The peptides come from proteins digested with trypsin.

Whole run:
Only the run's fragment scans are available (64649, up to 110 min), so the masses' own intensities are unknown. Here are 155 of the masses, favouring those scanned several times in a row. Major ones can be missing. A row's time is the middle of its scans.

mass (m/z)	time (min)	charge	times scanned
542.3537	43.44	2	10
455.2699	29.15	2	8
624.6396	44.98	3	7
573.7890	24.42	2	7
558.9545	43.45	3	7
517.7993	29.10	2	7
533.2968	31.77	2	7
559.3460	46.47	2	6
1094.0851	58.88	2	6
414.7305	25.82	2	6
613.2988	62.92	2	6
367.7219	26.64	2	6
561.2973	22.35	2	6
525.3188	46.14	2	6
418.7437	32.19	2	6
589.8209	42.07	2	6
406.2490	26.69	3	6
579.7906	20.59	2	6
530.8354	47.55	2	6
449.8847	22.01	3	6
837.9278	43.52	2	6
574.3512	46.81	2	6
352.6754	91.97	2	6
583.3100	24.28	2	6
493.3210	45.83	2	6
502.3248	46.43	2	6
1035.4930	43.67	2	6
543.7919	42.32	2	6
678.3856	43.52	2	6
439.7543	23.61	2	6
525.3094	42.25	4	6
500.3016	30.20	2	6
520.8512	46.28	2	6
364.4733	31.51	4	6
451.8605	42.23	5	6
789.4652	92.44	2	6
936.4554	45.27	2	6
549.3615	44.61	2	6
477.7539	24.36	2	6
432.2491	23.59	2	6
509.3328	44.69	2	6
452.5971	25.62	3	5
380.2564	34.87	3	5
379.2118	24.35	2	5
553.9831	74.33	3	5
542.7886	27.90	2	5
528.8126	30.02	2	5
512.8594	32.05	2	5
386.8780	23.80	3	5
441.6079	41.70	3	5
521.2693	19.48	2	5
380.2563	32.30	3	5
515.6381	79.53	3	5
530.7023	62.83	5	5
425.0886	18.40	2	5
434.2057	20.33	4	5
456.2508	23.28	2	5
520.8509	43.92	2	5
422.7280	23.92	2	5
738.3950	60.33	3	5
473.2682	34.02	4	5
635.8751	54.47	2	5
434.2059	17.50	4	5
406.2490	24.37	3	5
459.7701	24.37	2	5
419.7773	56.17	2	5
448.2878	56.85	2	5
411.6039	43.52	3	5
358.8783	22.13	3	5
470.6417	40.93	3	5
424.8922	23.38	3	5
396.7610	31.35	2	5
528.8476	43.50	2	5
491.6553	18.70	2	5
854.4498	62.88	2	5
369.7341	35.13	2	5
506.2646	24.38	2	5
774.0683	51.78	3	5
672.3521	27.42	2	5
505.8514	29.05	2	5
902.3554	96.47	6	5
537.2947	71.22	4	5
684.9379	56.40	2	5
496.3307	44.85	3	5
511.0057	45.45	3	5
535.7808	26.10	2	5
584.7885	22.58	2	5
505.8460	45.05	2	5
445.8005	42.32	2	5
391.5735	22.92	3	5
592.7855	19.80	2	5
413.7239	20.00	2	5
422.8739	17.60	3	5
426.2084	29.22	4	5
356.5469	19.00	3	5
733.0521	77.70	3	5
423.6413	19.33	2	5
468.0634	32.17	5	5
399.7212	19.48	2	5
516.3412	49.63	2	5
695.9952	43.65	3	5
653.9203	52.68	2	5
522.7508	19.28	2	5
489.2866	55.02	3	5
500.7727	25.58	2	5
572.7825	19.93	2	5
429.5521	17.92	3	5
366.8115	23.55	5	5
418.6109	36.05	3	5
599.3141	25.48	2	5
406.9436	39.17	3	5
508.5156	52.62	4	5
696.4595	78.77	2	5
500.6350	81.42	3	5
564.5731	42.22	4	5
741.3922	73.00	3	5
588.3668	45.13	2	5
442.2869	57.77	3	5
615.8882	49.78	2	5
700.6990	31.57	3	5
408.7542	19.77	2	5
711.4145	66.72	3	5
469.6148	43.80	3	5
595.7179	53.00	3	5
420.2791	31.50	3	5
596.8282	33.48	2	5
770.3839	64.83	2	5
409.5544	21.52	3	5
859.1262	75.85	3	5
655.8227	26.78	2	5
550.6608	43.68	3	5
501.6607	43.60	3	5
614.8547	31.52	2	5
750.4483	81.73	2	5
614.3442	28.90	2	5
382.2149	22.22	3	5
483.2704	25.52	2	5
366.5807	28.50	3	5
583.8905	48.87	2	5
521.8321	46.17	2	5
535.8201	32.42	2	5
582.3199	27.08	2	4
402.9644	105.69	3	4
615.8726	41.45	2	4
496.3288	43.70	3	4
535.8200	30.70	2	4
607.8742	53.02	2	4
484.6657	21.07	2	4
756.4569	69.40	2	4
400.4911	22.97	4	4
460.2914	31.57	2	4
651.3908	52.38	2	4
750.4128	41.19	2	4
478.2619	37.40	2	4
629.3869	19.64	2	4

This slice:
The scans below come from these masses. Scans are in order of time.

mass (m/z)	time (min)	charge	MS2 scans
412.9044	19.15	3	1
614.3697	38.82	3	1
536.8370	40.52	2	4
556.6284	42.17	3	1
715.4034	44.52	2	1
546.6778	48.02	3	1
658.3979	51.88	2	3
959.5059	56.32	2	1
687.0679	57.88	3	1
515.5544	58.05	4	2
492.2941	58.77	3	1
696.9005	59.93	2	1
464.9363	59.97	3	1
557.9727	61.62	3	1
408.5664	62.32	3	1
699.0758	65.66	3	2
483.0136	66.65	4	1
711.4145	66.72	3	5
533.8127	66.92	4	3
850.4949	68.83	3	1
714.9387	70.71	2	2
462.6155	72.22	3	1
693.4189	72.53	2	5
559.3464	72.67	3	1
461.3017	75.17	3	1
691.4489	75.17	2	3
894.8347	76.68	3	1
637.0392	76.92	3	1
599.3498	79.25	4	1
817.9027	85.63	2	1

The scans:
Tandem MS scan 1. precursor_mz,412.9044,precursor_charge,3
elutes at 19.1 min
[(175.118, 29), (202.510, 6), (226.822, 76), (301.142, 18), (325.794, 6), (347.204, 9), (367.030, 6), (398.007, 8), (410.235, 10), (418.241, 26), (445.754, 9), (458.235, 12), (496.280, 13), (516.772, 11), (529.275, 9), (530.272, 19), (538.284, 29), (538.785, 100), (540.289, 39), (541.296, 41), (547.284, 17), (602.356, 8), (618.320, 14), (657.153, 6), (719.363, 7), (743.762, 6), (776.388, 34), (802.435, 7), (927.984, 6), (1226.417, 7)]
Candidate: [+304.2071]-RGTAEATAR, 99%
Labelled peaks: y1 (175.12); y3 (347.20); b5^2+ (410.24); y4 (418.24); b6^2+ (445.75); b7^2+ (496.28); y5-H2O (529.28); y5 (547.28); b3-NH3 (602.36); y6 (618.32); y7 (719.36); y8 (776.39); b5-NH3 (802.44)

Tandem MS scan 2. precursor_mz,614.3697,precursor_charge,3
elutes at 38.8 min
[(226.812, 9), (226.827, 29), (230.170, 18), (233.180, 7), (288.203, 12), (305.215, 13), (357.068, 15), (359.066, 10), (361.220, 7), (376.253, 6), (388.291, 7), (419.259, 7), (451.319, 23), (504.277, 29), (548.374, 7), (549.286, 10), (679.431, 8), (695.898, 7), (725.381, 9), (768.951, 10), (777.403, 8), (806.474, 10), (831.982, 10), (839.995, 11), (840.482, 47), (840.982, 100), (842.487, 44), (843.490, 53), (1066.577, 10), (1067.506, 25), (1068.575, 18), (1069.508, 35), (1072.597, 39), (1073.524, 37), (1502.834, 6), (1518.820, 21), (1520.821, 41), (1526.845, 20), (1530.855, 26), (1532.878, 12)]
Candidate: [+304.2071]-NTTSSYK[+304.2071]K[+304.2071], 90%
Labelled peaks: tag ion (305.22); b1 (419.26); y1 (451.32); b7^2+ (695.90); b5-H2O (777.40)

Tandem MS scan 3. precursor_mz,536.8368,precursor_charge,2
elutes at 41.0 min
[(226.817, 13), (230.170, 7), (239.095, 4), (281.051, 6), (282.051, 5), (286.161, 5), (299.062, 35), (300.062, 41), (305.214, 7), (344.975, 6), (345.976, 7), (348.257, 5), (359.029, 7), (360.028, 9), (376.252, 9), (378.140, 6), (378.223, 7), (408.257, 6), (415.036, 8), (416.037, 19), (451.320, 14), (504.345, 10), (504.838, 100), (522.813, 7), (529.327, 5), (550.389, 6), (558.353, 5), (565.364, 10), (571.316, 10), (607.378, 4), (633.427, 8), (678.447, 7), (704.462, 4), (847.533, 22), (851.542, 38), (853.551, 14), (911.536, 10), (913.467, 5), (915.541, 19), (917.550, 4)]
Candidate: not identified

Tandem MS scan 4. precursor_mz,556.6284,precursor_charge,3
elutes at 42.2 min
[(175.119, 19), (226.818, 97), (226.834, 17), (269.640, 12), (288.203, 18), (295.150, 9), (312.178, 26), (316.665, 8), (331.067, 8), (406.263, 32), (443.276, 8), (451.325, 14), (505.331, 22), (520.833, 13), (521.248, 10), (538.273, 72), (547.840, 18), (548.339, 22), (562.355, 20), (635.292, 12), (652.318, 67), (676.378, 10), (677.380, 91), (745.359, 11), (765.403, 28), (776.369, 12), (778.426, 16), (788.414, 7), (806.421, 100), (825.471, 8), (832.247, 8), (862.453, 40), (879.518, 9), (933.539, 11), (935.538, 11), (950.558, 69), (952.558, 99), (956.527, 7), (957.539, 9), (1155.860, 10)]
Candidate: [+304.2071]-TVGDEPLNPEHR, 99%
Labelled peaks: y1 (175.12); y4^2+ (269.64); y2-NH3 (295.15); y2 (312.18); b1 (406.26); b2 (505.33); y4-NH3 (521.25); y4 (538.27); b3 (562.36); y5-NH3 (635.29); y5 (652.32); b4 (677.38); y6 (765.40); a5 (778.43); b5-H2O (788.41); b5 (806.42); y7 (862.45)

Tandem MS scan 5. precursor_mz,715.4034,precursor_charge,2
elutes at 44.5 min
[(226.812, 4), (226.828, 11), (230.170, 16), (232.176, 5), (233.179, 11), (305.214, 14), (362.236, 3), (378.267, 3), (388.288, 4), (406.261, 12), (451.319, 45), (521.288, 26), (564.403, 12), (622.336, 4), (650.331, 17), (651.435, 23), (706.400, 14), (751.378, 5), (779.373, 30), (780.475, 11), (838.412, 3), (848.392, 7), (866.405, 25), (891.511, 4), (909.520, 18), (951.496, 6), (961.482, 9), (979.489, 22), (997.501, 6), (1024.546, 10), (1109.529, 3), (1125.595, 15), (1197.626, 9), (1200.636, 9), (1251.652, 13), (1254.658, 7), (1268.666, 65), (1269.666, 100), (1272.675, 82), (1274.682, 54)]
Candidate: [+304.2071]-TDEESLK[+304.2071], 99%
Labelled peaks: tag ion (305.21); a1 (378.27); b1 (406.26); y1 (451.32); b2 (521.29); y2 (564.40); a3 (622.34); b3 (650.33); y3 (651.44); parent-H2O^2+ (706.40); a4 (751.38); b4 (779.37); y4 (780.48); a5 (838.41); b5-H2O (848.39); b5 (866.41); y5-H2O (891.51); y5 (909.52); a6 (951.50); b6-H2O (961.48); b6 (979.49); y6 (1024.55)

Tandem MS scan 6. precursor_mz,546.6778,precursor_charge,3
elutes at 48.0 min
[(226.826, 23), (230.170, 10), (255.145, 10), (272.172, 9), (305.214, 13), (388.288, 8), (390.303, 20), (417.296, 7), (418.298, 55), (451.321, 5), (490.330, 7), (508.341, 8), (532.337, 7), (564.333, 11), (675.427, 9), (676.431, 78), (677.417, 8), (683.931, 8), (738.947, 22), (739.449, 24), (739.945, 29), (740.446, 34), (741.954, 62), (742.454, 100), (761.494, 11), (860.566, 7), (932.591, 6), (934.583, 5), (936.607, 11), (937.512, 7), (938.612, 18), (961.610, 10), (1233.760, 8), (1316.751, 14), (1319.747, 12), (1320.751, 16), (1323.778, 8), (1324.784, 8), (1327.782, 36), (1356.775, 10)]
Candidate: [+304.2071]-TGTLTVGK[+304.2071]PR, 90%
Labelled peaks: y2-NH3 (255.15); y2 (272.17); tag ion (305.21); b3 (564.33); b4 (677.42); b8^2+ (683.93); y4 (761.49); y5 (860.57); y6 (961.61)

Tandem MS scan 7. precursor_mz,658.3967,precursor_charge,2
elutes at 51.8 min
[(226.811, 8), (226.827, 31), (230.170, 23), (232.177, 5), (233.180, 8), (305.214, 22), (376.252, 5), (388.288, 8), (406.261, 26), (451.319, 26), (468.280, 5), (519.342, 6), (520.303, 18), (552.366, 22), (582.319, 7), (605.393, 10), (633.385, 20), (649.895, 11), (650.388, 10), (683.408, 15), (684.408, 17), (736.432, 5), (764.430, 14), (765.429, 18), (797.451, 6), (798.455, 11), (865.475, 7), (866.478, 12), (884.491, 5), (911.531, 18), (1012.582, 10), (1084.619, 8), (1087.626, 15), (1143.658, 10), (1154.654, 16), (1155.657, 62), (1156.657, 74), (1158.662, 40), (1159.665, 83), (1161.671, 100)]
Candidate: [+304.2071]-TIGGMTK[+304.2071], 99%
Labelled peaks: tag ion (305.21); b1 (406.26); y1 (451.32); b2 (519.34); y2 (552.37); a4 (605.39); b4 (633.39); y3 (683.41); a5 (736.43); b5 (764.43); y5 (797.45); b6 (865.48)

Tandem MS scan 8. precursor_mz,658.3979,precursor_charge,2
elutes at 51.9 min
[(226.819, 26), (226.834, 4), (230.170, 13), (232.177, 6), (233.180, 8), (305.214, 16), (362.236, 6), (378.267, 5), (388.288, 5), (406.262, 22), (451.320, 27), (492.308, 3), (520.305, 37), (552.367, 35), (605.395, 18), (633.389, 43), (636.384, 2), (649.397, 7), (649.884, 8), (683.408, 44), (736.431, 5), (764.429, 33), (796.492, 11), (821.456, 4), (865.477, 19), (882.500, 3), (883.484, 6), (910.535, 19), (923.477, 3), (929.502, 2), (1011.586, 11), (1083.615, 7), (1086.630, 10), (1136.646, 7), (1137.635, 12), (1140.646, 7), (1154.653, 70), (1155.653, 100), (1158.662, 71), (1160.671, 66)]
Same precursor as scan 7 and at about the same time. Shared peaks include scan 7's b1, b4, b5, b6, y1, y2 and y3.
Candidate: [+304.2071]-TIGGMTK[+304.2071], 80%
Labelled peaks: tag ion (305.21); a1 (378.27); b1 (406.26); y1 (451.32); y2 (552.37); a4 (605.40); b4 (633.39); parent-H2O^2+ (649.40); parent-NH3^2+ (649.88); y3 (683.41); a5 (736.43); b5 (764.43); b6 (865.48); y6 (910.54)

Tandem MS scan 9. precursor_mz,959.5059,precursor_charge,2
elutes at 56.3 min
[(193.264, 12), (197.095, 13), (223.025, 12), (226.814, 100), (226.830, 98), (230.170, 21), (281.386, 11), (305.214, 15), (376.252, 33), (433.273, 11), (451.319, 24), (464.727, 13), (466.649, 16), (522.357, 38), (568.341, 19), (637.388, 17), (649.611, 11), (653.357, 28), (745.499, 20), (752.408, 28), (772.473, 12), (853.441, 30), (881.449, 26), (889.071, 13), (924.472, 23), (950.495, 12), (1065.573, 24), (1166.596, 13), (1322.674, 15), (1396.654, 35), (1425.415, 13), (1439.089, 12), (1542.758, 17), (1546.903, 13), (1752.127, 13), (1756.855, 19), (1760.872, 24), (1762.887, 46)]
Candidate: [+304.2071]-AGYGAEAIEDDAK[+304.2071], 99%
Labelled peaks: tag ion (305.21); b1 (376.25); b2 (433.27); y1 (451.32); y2 (522.36); a3 (568.34); y3 (637.39); b4 (653.36); y4 (752.41); b6 (853.44); y5 (881.45); b7 (924.47); parent-H2O^2+ (950.50); y7 (1065.57); b9 (1166.60); y10 (1322.67); b11 (1396.65); y12 (1542.76)

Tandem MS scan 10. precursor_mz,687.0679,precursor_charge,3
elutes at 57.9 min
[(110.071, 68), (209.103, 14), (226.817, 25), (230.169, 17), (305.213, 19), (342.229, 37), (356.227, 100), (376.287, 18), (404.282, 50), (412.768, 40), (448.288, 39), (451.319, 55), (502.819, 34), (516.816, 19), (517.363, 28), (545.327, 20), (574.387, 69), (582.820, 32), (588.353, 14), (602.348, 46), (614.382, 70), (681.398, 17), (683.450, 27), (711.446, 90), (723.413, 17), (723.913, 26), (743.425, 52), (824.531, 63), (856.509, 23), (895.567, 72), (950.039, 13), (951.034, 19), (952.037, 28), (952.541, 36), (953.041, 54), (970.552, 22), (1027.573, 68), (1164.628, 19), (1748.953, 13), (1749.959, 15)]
Candidate: [+304.2071]-VIGHLAHGNLEYK[+304.2071], 99%
Labelled peaks: H immonium (110.07); internal AH (209.10); tag ion (305.21); b4^2+ (356.23); a1 (376.29); b1 (404.28); b5^2+ (412.77); b6^2+ (448.29); y1 (451.32); b7^2+ (516.82); b2 (517.36); b8^2+ (545.33); b3 (574.39); y7^2+ (582.82); b9^2+ (602.35); y2 (614.38); parent-NH3^3+ (681.40); a4 (683.45); b4 (711.45); b11^2+ (723.41); b11^2+ 13C (723.91); y3 (743.43); b5 (824.53); y4 (856.51); b6 (895.57); y5-H2O (952.54); y5 (970.55); y6 (1027.57); y7 (1164.63)

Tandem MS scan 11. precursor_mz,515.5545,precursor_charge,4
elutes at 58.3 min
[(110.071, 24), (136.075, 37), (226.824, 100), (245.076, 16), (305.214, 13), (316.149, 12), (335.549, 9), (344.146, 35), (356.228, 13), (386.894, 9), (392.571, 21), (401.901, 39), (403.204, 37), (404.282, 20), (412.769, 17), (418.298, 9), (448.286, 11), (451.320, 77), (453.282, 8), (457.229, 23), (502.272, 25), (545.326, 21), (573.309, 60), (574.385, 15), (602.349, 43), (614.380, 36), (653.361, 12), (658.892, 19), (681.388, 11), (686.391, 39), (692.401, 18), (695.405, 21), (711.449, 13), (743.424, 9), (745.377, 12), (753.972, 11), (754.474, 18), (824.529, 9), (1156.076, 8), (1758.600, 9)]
Same neutral mass as scan 10, at another charge and at about the same time. The peaks in common include scan 10's b5, b5^2+, b6^2+, b8^2+, b9^2+, y1, y2 and y3.
Candidate: [+304.2071]-VIGHLAHGNLEYK[+304.2071], 99%
Labelled peaks: H immonium (110.07); Y immonium (136.08); tag ion (305.21); b4^2+ (356.23); b9^3+ (401.90); b1 (404.28); b5^2+ (412.77); b6^2+ (448.29); y1 (451.32); b8^2+ (545.33); b3 (574.39); b9^2+ (602.35); y2 (614.38); b10^2+ (658.89); b4 (711.45); y3 (743.42); b5 (824.53)

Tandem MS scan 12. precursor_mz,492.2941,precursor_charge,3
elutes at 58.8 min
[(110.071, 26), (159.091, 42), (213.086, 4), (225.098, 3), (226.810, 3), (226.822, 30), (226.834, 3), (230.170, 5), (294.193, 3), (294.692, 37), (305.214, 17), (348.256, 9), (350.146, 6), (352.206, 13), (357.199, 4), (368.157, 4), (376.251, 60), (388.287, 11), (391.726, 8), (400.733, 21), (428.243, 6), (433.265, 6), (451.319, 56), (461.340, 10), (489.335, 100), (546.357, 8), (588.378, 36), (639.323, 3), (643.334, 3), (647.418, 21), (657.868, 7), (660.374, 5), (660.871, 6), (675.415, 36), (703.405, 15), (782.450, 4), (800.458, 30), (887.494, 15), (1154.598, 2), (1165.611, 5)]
Candidate: [+304.2071]-ALWPDHK[+304.2071], 99%
Labelled peaks: H immonium (110.07); W immonium (159.09); internal PD (213.09); y2^2+ (294.69); tag ion (305.21); a1 (348.26); internal PDH (350.15); y3^2+ (352.21); b1 (376.25); y4-H2O^2+ (391.73); y4^2+ (400.73); y1 (451.32); a2 (461.34); b2 (489.34); y2 (588.38); a3 (647.42); b3 (675.42); y3 (703.41); y4-H2O (782.45); y4 (800.46); b5 (887.49)

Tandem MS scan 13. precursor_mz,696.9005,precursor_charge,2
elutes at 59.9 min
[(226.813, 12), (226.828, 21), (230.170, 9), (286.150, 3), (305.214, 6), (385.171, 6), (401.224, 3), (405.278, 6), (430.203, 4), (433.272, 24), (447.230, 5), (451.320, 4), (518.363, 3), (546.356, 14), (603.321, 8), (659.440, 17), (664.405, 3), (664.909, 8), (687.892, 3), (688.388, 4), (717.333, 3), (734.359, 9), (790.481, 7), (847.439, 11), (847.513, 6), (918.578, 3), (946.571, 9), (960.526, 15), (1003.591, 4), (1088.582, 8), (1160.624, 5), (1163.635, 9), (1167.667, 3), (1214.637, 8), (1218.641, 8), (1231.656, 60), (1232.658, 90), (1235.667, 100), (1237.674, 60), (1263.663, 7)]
Candidate: [+304.2071]-QILMGVGSQR, 99%
Labelled peaks: y2-NH3 (286.15); tag ion (305.21); internal LMGV (401.22); a1 (405.28); y4-NH3 (430.20); b1 (433.27); y4 (447.23); a2 (518.36); b2 (546.36); y6 (603.32); b3 (659.44); parent-H2O^2+ (687.89); parent-NH3^2+ (688.39); y7-NH3 (717.33); y7 (734.36); b4 (790.48); y8 (847.44); a6 (918.58); b6 (946.57); y9 (960.53); b7 (1003.59)

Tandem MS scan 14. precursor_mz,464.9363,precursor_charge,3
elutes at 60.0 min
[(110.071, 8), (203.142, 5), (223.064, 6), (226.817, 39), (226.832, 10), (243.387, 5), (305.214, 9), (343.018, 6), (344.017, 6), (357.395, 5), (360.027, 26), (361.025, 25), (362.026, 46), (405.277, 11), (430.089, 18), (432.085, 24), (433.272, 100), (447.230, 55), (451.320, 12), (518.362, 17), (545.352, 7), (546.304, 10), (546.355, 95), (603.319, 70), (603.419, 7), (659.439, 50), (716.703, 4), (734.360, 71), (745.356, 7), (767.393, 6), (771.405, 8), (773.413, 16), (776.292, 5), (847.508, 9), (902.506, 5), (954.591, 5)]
The same neutral mass as scan 13, in a different charge state and at about the same time. The peaks in common include that scan's b1, b2, b3, y4, y6 and y7.
Candidate: [+304.2071]-QILMGVGSQR, 99%
Labelled peaks: tag ion (305.21); a1 (405.28); b1 (433.27); y4 (447.23); a2 (518.36); y5 (546.30); b2 (546.36); y6 (603.32); b3 (659.44); y7 (734.36); b5 (847.51)

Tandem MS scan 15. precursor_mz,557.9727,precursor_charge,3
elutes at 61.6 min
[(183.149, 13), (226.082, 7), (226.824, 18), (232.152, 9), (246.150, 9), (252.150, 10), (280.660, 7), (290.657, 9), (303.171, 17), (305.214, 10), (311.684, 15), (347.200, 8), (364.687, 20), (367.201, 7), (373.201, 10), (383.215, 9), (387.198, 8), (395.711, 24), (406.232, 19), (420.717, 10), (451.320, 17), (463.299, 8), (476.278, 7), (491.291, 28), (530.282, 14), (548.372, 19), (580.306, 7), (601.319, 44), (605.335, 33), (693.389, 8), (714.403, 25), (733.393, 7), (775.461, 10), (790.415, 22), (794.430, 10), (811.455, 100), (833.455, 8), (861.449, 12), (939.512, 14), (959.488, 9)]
Candidate: [+304.2071]-WNQGAPLAFHAR, 99%
Labelled peaks: tag ion (305.21); y3 (383.22); y7^2+ (406.23); a1 (463.30); b1 (491.29); y4 (530.28); y5 (601.32); b2 (605.34); y6 (714.40); b3 (733.39); b4 (790.42); y7-NH3 (794.43); y7 (811.46); a5 (833.46); b5 (861.45); y9 (939.51)

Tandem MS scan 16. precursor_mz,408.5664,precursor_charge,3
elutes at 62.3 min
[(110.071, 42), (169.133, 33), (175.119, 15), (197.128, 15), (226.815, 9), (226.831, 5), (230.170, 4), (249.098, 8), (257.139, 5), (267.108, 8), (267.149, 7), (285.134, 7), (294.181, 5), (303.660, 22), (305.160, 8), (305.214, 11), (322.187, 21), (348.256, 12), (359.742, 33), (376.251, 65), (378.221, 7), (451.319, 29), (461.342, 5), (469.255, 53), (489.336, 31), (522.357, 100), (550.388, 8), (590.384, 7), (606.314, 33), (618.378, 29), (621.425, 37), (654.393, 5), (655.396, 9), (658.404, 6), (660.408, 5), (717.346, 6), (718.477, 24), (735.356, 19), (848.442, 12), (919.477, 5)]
Candidate: [+304.2071]-AIEHFFR, 99%
Labelled peaks: H immonium (110.07); y1 (175.12); internal EH-H2O (249.10); internal HF-CO (257.14); internal EH (267.11); internal HF (285.13); y4^2+ (303.66); y2-NH3 (305.16); tag ion (305.21); y2 (322.19); a1 (348.26); b1 (376.25); b4^2+ (378.22); a2 (461.34); y3 (469.26); b2 (489.34); a3 (590.38); y4 (606.31); b3 (618.38); y5-H2O (717.35); y5 (735.36); y6 (848.44)

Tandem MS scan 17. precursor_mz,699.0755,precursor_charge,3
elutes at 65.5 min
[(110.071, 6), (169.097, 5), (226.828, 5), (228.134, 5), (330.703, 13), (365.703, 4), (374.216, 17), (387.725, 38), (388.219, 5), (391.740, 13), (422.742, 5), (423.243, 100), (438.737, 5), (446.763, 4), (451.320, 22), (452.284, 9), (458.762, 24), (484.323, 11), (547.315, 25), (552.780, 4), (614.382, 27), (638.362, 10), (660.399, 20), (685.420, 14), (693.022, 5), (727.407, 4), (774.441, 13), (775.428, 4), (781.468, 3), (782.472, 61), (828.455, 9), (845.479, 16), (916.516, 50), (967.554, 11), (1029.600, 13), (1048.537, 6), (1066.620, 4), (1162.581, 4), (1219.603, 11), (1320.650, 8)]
Candidate: [+304.2071]-NGALNAAIVGQPAYK[+304.2071], 99%
Labelled peaks: internal PA (169.10); internal LN (228.13); y4^2+ (391.74); y1 (451.32); b3 (547.32); y2 (614.38); b4 (660.40); y3 (685.42); b5 (774.44); y4 (782.47); b6-NH3 (828.46); b6 (845.48); b7 (916.52); y6 (967.55); b8 (1029.60); y7 (1066.62)
Probable co-eluting peptide: [+304.2071]-FWHTGNGYTNEPVLR [z=3] - y4 (484.32); b2 (638.36); y6 (727.41); y9 (1048.54); y10 (1162.58); y11 (1219.60); y12 (1320.65)

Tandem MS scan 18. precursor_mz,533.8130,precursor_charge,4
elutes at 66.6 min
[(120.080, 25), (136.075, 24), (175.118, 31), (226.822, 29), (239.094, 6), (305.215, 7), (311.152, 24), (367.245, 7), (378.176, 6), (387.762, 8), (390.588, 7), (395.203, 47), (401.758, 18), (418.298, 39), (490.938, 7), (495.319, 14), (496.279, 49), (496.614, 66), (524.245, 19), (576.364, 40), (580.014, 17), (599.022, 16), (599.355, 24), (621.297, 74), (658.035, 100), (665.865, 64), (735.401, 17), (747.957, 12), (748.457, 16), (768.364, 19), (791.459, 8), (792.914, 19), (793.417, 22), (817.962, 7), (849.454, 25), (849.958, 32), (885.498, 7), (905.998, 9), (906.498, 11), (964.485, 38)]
Candidate: [+304.2071]-LIDRPIRPVFPEGYR, 99%
Labelled peaks: F immonium (120.08); Y immonium (136.08); y1 (175.12); tag ion (305.22); y5^2+ (311.15); internal RPI (367.25); y3-NH3 (378.18); y3 (395.20); b4^2+ (401.76); b1 (418.30); y12^3+ (496.28); y12^3+ 13C (496.61); y4 (524.25); b7-NH3^2+ (576.36); b12^3+ (580.01); b13^3+ (599.02); b13^3+ 13C (599.36); y5 (621.30); y11^2+ (665.87); y12-NH3^2+ (735.40); b10-NH3^2+ (747.96); b10-NH3^2+ 13C (748.46); y6 (768.36); y13-NH3^2+ (792.91); y13-NH3^2+ 13C (793.42); y14-NH3^2+ (849.45); y14-NH3^2+ 13C (849.96); y8 (964.49)

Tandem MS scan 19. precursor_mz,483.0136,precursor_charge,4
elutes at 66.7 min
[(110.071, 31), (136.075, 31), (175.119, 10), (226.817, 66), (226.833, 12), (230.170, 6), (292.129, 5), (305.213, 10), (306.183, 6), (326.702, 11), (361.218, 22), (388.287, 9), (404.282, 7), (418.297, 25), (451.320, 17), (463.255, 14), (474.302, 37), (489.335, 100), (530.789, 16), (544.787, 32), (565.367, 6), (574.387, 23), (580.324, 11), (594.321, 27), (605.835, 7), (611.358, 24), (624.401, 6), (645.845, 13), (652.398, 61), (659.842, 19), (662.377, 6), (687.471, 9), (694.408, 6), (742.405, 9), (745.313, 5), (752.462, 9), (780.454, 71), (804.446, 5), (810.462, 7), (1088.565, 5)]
Candidate: [+304.2071]-VDRYSYVMHLVSR, 99%
Labelled peaks: H immonium (110.07); Y immonium (136.08); y1 (175.12); tag ion (305.21); y5^2+ (306.18); y3 (361.22); b1 (404.28); b5^2+ (463.26); y4 (474.30); b6^2+ (544.79); b7^2+ (594.32); y5 (611.36); b8^2+ (659.84); y6 (742.41); b6 (1088.57)

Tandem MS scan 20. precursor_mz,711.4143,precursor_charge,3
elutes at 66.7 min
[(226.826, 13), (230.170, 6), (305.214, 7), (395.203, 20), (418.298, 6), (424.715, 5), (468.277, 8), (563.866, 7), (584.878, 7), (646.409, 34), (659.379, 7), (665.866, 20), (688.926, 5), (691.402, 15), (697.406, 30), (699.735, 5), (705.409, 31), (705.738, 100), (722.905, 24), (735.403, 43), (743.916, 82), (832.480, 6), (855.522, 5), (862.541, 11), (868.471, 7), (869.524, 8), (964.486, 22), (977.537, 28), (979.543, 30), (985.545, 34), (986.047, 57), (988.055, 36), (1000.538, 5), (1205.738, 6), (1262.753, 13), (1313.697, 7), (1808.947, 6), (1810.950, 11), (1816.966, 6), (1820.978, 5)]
The same neutral mass as scan 18, in a different charge state and at about the same time. Shared peaks include that scan's b1, y3, y8 and y11^2+.
Candidate: [+304.2071]-LIDRPIRPVFPEGYR, 90%
Labelled peaks: tag ion (305.21); y3 (395.20); b1 (418.30); b7^2+ (584.88); b3 (646.41); y11^2+ (665.87); parent-H2O^3+ (705.41); parent-NH3^3+ (705.74); y12-NH3^2+ (735.40); y12^2+ (743.92); b12^2+ (869.52); y8 (964.49); y11-NH3 (1313.70)

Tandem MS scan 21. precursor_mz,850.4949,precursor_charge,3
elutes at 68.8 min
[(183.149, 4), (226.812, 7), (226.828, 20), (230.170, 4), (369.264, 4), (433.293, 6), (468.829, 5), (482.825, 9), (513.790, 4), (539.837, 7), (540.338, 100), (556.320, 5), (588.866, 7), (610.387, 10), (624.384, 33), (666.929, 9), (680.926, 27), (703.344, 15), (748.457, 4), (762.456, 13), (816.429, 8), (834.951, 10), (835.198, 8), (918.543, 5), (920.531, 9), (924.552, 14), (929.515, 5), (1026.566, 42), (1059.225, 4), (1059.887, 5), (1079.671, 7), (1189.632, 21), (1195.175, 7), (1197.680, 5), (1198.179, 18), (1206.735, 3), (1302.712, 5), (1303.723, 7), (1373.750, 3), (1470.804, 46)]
Candidate: [+304.2071]-K[+304.2071]QVDPAIYPLIGTQGQGR, 99%
Labelled peaks: b1^2+ (369.26); b2^2+ (433.29); b3^2+ (482.83); y10^2+ (513.79); b4^2+ (540.34); b5^2+ (588.87); b6^2+ (624.38); b7^2+ (680.93); y7 (703.34); b8^2+ (762.46); y8 (816.43); y9 (929.52); y10 (1026.57); b4 (1079.67); y11 (1189.63); y12 (1302.71); y12 13C (1303.72); y13 (1373.75); y14 (1470.80)

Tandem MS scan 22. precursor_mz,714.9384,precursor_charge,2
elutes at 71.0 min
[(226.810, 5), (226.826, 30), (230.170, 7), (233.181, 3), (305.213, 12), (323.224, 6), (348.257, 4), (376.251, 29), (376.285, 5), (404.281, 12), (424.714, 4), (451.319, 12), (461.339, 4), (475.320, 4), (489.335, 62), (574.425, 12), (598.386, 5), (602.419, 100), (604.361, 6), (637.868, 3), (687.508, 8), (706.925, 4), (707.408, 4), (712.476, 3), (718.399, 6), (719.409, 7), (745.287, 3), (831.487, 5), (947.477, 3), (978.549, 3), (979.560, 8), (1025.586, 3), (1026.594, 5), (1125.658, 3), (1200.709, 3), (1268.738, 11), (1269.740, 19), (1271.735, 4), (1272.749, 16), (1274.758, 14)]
Candidate: [+304.2071]-VAENLFK[+304.2071], 90%
Labelled peaks: tag ion (305.21); a1 (376.29); b1 (404.28); y1 (451.32); b2 (475.32); y2 (598.39); b3 (604.36); b4 (718.40); b5 (831.49); b6 (978.55); y6 (1025.59)

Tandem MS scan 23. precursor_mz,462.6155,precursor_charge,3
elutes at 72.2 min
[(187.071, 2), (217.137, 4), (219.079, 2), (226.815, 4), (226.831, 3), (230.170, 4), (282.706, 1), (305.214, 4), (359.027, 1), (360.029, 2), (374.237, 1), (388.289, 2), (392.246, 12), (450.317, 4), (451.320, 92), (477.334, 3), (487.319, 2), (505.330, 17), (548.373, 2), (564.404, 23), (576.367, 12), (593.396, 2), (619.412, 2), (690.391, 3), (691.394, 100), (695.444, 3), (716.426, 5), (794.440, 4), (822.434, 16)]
Candidate: [+304.2071]-SLADMIK[+304.2071], 99%
Labelled peaks: internal AD (187.07); y2^2+ (282.71); tag ion (305.21); b1 (392.25); y1 (451.32); a2 (477.33); b2-H2O (487.32); b2 (505.33); a3 (548.37); y2 (564.40); b3 (576.37); b4 (691.39); y3 (695.44); a5 (794.44); b5 (822.43)

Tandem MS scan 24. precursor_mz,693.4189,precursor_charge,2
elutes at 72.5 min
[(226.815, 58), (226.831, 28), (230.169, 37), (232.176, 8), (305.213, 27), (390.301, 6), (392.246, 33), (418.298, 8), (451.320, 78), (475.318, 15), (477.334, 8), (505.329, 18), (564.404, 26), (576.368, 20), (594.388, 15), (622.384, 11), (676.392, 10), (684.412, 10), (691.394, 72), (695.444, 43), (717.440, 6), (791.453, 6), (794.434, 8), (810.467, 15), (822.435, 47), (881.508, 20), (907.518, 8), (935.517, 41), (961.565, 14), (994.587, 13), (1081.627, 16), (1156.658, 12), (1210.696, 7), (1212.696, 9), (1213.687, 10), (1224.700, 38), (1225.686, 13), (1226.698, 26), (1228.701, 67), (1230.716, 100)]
The same neutral mass as scan 23, in a different charge state and at about the same time. Recurring here: scan 23's b1, b2, b3, b4, b5, y1, y2 and y3.
Candidate: [+304.2071]-SLADMIK[+304.2071], 99%
Labelled peaks: tag ion (305.21); b1 (392.25); y1 (451.32); a2 (477.33); b2 (505.33); y2 (564.40); b3 (576.37); parent-H2O^2+ (684.41); b4 (691.39); y3 (695.44); a5 (794.43); y4 (810.47); b5 (822.44); y5 (881.51); a6 (907.52); b6 (935.52); y6 (994.59)

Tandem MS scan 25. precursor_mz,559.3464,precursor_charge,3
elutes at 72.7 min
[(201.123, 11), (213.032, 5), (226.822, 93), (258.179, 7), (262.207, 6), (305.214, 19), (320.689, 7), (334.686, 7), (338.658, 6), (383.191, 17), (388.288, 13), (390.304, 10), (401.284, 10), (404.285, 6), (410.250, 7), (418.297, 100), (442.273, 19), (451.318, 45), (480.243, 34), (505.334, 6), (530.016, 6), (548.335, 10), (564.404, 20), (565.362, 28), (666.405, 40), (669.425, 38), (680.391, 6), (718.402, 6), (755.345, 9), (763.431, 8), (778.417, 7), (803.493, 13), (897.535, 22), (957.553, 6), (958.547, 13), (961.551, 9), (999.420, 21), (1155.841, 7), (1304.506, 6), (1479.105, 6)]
Candidate: [+304.2071]-LPPGIDITNK[+304.2071], 99%
Labelled peaks: tag ion (305.21); internal PGID (383.19); a1 (390.30); b1 (418.30); y1 (451.32); internal PPGID (480.24); y2-NH3 (548.34); y2 (565.36); y3 (666.41); b4 (669.43); b6 (897.54)

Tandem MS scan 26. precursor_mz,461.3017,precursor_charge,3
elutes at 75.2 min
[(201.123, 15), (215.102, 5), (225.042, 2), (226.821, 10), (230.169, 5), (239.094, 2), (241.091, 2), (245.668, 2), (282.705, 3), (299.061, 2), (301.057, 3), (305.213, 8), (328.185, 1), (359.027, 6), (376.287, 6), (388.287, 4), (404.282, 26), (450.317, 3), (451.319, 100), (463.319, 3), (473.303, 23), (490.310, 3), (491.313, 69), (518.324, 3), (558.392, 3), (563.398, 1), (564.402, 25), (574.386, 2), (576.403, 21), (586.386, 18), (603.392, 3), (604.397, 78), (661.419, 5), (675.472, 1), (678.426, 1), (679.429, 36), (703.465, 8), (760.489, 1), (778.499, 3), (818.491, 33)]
Candidate: [+304.2071]-VSLVDLK[+304.2071], 95%
Labelled peaks: internal SL (201.12); internal VD (215.10); y2^2+ (282.71); tag ion (305.21); internal LVD (328.19); a1 (376.29); b1 (404.28); y1 (451.32); a2 (463.32); b2-H2O (473.30); b2 (491.31); y2 (564.40); a3 (576.40); b3-H2O (586.39); b3 (604.40); y3-H2O (661.42); a4 (675.47); y3 (679.43); b4 (703.47); y4-H2O (760.49); y4 (778.50); b5 (818.49)

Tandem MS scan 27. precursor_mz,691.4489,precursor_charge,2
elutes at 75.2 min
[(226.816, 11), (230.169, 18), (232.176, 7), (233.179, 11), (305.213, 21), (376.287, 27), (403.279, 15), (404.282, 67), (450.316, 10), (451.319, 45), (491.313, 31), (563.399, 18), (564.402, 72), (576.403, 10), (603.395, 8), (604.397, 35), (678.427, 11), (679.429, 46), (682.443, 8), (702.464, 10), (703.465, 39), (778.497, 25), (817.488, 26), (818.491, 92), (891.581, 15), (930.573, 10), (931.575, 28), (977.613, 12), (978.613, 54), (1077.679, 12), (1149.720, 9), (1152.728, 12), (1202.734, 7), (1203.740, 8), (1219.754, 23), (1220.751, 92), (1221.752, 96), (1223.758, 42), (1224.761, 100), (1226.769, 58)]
Same neutral mass as scan 26, at another charge and at about the same time. Shared peaks include scan 26's b2, b3, b4, b5, y1, y2, y3 and y4.
Candidate: [+304.2071]-VSLVDLK[+304.2071], 99%
Labelled peaks: tag ion (305.21); a1 (376.29); b1 (404.28); y1 (451.32); b2 (491.31); y2 (564.40); a3 (576.40); b3 (604.40); y3 (679.43); parent-H2O^2+ (682.44); b4 (703.47); y4 (778.50); b5 (818.49); y5 (891.58); b6 (931.58); y6 (978.61)

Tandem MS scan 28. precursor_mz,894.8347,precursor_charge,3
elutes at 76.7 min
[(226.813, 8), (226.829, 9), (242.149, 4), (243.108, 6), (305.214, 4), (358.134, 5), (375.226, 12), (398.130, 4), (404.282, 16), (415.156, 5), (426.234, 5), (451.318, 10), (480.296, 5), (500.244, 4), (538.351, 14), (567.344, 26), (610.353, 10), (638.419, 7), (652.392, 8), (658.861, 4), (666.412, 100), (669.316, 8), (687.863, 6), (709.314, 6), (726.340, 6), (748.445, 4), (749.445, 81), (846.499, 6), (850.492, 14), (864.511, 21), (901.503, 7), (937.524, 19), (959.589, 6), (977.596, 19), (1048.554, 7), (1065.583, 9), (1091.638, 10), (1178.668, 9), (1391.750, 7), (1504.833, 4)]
Candidate: [+304.2071]-VYVPTLNQDGIIQSTPNSK[+304.2071], 99%
Labelled peaks: internal IQ (242.15); internal NQ (243.11); tag ion (305.21); internal NQD (358.13); y4^2+ (375.23); b1 (404.28); internal NQDG (415.16); internal PTLN (426.23); y1 (451.32); y2 (538.35); b2 (567.34); a3 (638.42); y3 (652.39); b3 (666.41); internal PTLNQD (669.32); y4 (749.45); b5-H2O (846.50); y5 (850.49); b5 (864.51); y6 (937.52); b6-H2O (959.59); b6 (977.60); y7-NH3 (1048.55); y7 (1065.58); b7 (1091.64); y8 (1178.67); b10 (1391.75); b11 (1504.83)

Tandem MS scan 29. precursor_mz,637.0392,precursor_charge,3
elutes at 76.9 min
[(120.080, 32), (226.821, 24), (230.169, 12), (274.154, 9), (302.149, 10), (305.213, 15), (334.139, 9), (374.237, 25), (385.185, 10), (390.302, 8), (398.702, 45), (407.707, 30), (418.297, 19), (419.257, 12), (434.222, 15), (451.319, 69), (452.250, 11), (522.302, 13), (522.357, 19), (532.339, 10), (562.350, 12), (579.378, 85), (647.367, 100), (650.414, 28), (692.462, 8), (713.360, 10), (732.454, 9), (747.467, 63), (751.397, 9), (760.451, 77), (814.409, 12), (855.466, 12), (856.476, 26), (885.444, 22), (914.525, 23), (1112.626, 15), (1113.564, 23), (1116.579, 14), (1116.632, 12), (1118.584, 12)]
Candidate: [+304.2071]-NLDLPGFTPAQK[+304.2071], 99%
Labelled peaks: F immonium (120.08); internal PGF (302.15); tag ion (305.21); y4^2+ (374.24); b1 (419.26); y1 (451.32); b2 (532.34); y2-NH3 (562.35); y2 (579.38); b3 (647.37); y3 (650.41); a4 (732.45); y4 (747.47); b4 (760.45); b6 (914.53)
Probable co-eluting peptide: [+304.2071]-M[+15.9949]FNTAFDALGAK[+304.2071] [z=3] - y2 (522.36); y4 (692.46); b3 (713.36); b4 (814.41); b5 (885.44)

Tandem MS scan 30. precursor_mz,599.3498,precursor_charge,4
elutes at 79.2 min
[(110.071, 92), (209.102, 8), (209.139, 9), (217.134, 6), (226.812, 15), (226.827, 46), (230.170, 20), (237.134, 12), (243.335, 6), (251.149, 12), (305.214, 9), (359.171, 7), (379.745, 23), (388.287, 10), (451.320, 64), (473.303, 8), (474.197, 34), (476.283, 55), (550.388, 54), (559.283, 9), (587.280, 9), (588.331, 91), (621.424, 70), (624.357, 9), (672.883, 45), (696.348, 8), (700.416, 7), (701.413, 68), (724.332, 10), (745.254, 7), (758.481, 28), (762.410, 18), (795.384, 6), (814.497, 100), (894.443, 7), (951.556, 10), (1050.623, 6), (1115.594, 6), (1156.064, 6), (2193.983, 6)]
Candidate: [+304.2071]-PADIIHVPFNDLHAVK[+304.2071], 99%
Labelled peaks: H immonium (110.07); internal HA (209.10); internal HV-CO (209.14); internal HV (237.13); internal IH (251.15); tag ion (305.21); internal PFN (359.17); y4^2+ (379.75); y1 (451.32); b2 (473.30); internal PFND (474.20); b6^2+ (476.28); y2 (550.39); internal PFNDL (587.28); b3 (588.33); y3 (621.42); y8^2+ (624.36); y9^2+ (672.88); b4 (701.41); y4 (758.48); b11^2+ (762.41); b5 (814.50); b6 (951.56); b7 (1050.62)

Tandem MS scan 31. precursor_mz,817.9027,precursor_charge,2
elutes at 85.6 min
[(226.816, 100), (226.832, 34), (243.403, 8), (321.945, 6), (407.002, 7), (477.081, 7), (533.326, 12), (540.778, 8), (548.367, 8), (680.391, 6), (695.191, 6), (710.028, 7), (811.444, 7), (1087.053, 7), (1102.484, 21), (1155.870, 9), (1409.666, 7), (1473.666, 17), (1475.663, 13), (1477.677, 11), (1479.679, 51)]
Candidate: [+304.2071]-LDFMMQEFNR, 75%
Labelled peaks: b2 (533.33); b3 (680.39); b4 (811.44); y8 (1102.48)

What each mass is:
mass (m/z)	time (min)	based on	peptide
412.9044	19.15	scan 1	[+304.2071]-RGTAEATAR
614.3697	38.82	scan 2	[+304.2071]-NTTSSYK[+304.2071]K[+304.2071]
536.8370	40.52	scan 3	unassigned
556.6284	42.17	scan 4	[+304.2071]-TVGDEPLNPEHR
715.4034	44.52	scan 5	[+304.2071]-TDEESLK[+304.2071]
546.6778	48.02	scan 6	[+304.2071]-TGTLTVGK[+304.2071]PR
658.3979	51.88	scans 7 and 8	[+304.2071]-TIGGMTK[+304.2071]
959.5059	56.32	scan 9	[+304.2071]-AGYGAEAIEDDAK[+304.2071]
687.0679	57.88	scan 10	[+304.2071]-VIGHLAHGNLEYK[+304.2071]
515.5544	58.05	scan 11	[+304.2071]-VIGHLAHGNLEYK[+304.2071]
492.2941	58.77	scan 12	[+304.2071]-ALWPDHK[+304.2071]
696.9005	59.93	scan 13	[+304.2071]-QILMGVGSQR
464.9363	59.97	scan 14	[+304.2071]-QILMGVGSQR
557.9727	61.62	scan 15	[+304.2071]-WNQGAPLAFHAR
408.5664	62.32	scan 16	[+304.2071]-AIEHFFR
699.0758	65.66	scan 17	[+304.2071]-NGALNAAIVGQPAYK[+304.2071]
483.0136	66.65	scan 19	[+304.2071]-VDRYSYVMHLVSR
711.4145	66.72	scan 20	[+304.2071]-LIDRPIRPVFPEGYR
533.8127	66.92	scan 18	[+304.2071]-LIDRPIRPVFPEGYR
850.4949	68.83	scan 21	[+304.2071]-K[+304.2071]QVDPAIYPLIGTQGQGR
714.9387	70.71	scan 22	[+304.2071]-VAENLFK[+304.2071]
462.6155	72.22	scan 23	[+304.2071]-SLADMIK[+304.2071]
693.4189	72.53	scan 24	[+304.2071]-SLADMIK[+304.2071]
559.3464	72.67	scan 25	[+304.2071]-LPPGIDITNK[+304.2071]
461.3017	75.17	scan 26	[+304.2071]-VSLVDLK[+304.2071]
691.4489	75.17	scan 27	[+304.2071]-VSLVDLK[+304.2071]
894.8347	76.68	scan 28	[+304.2071]-VYVPTLNQDGIIQSTPNSK[+304.2071]
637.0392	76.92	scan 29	[+304.2071]-NLDLPGFTPAQK[+304.2071]
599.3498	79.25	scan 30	[+304.2071]-PADIIHVPFNDLHAVK[+304.2071]
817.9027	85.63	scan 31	[+304.2071]-LDFMMQEFNR (uncertain)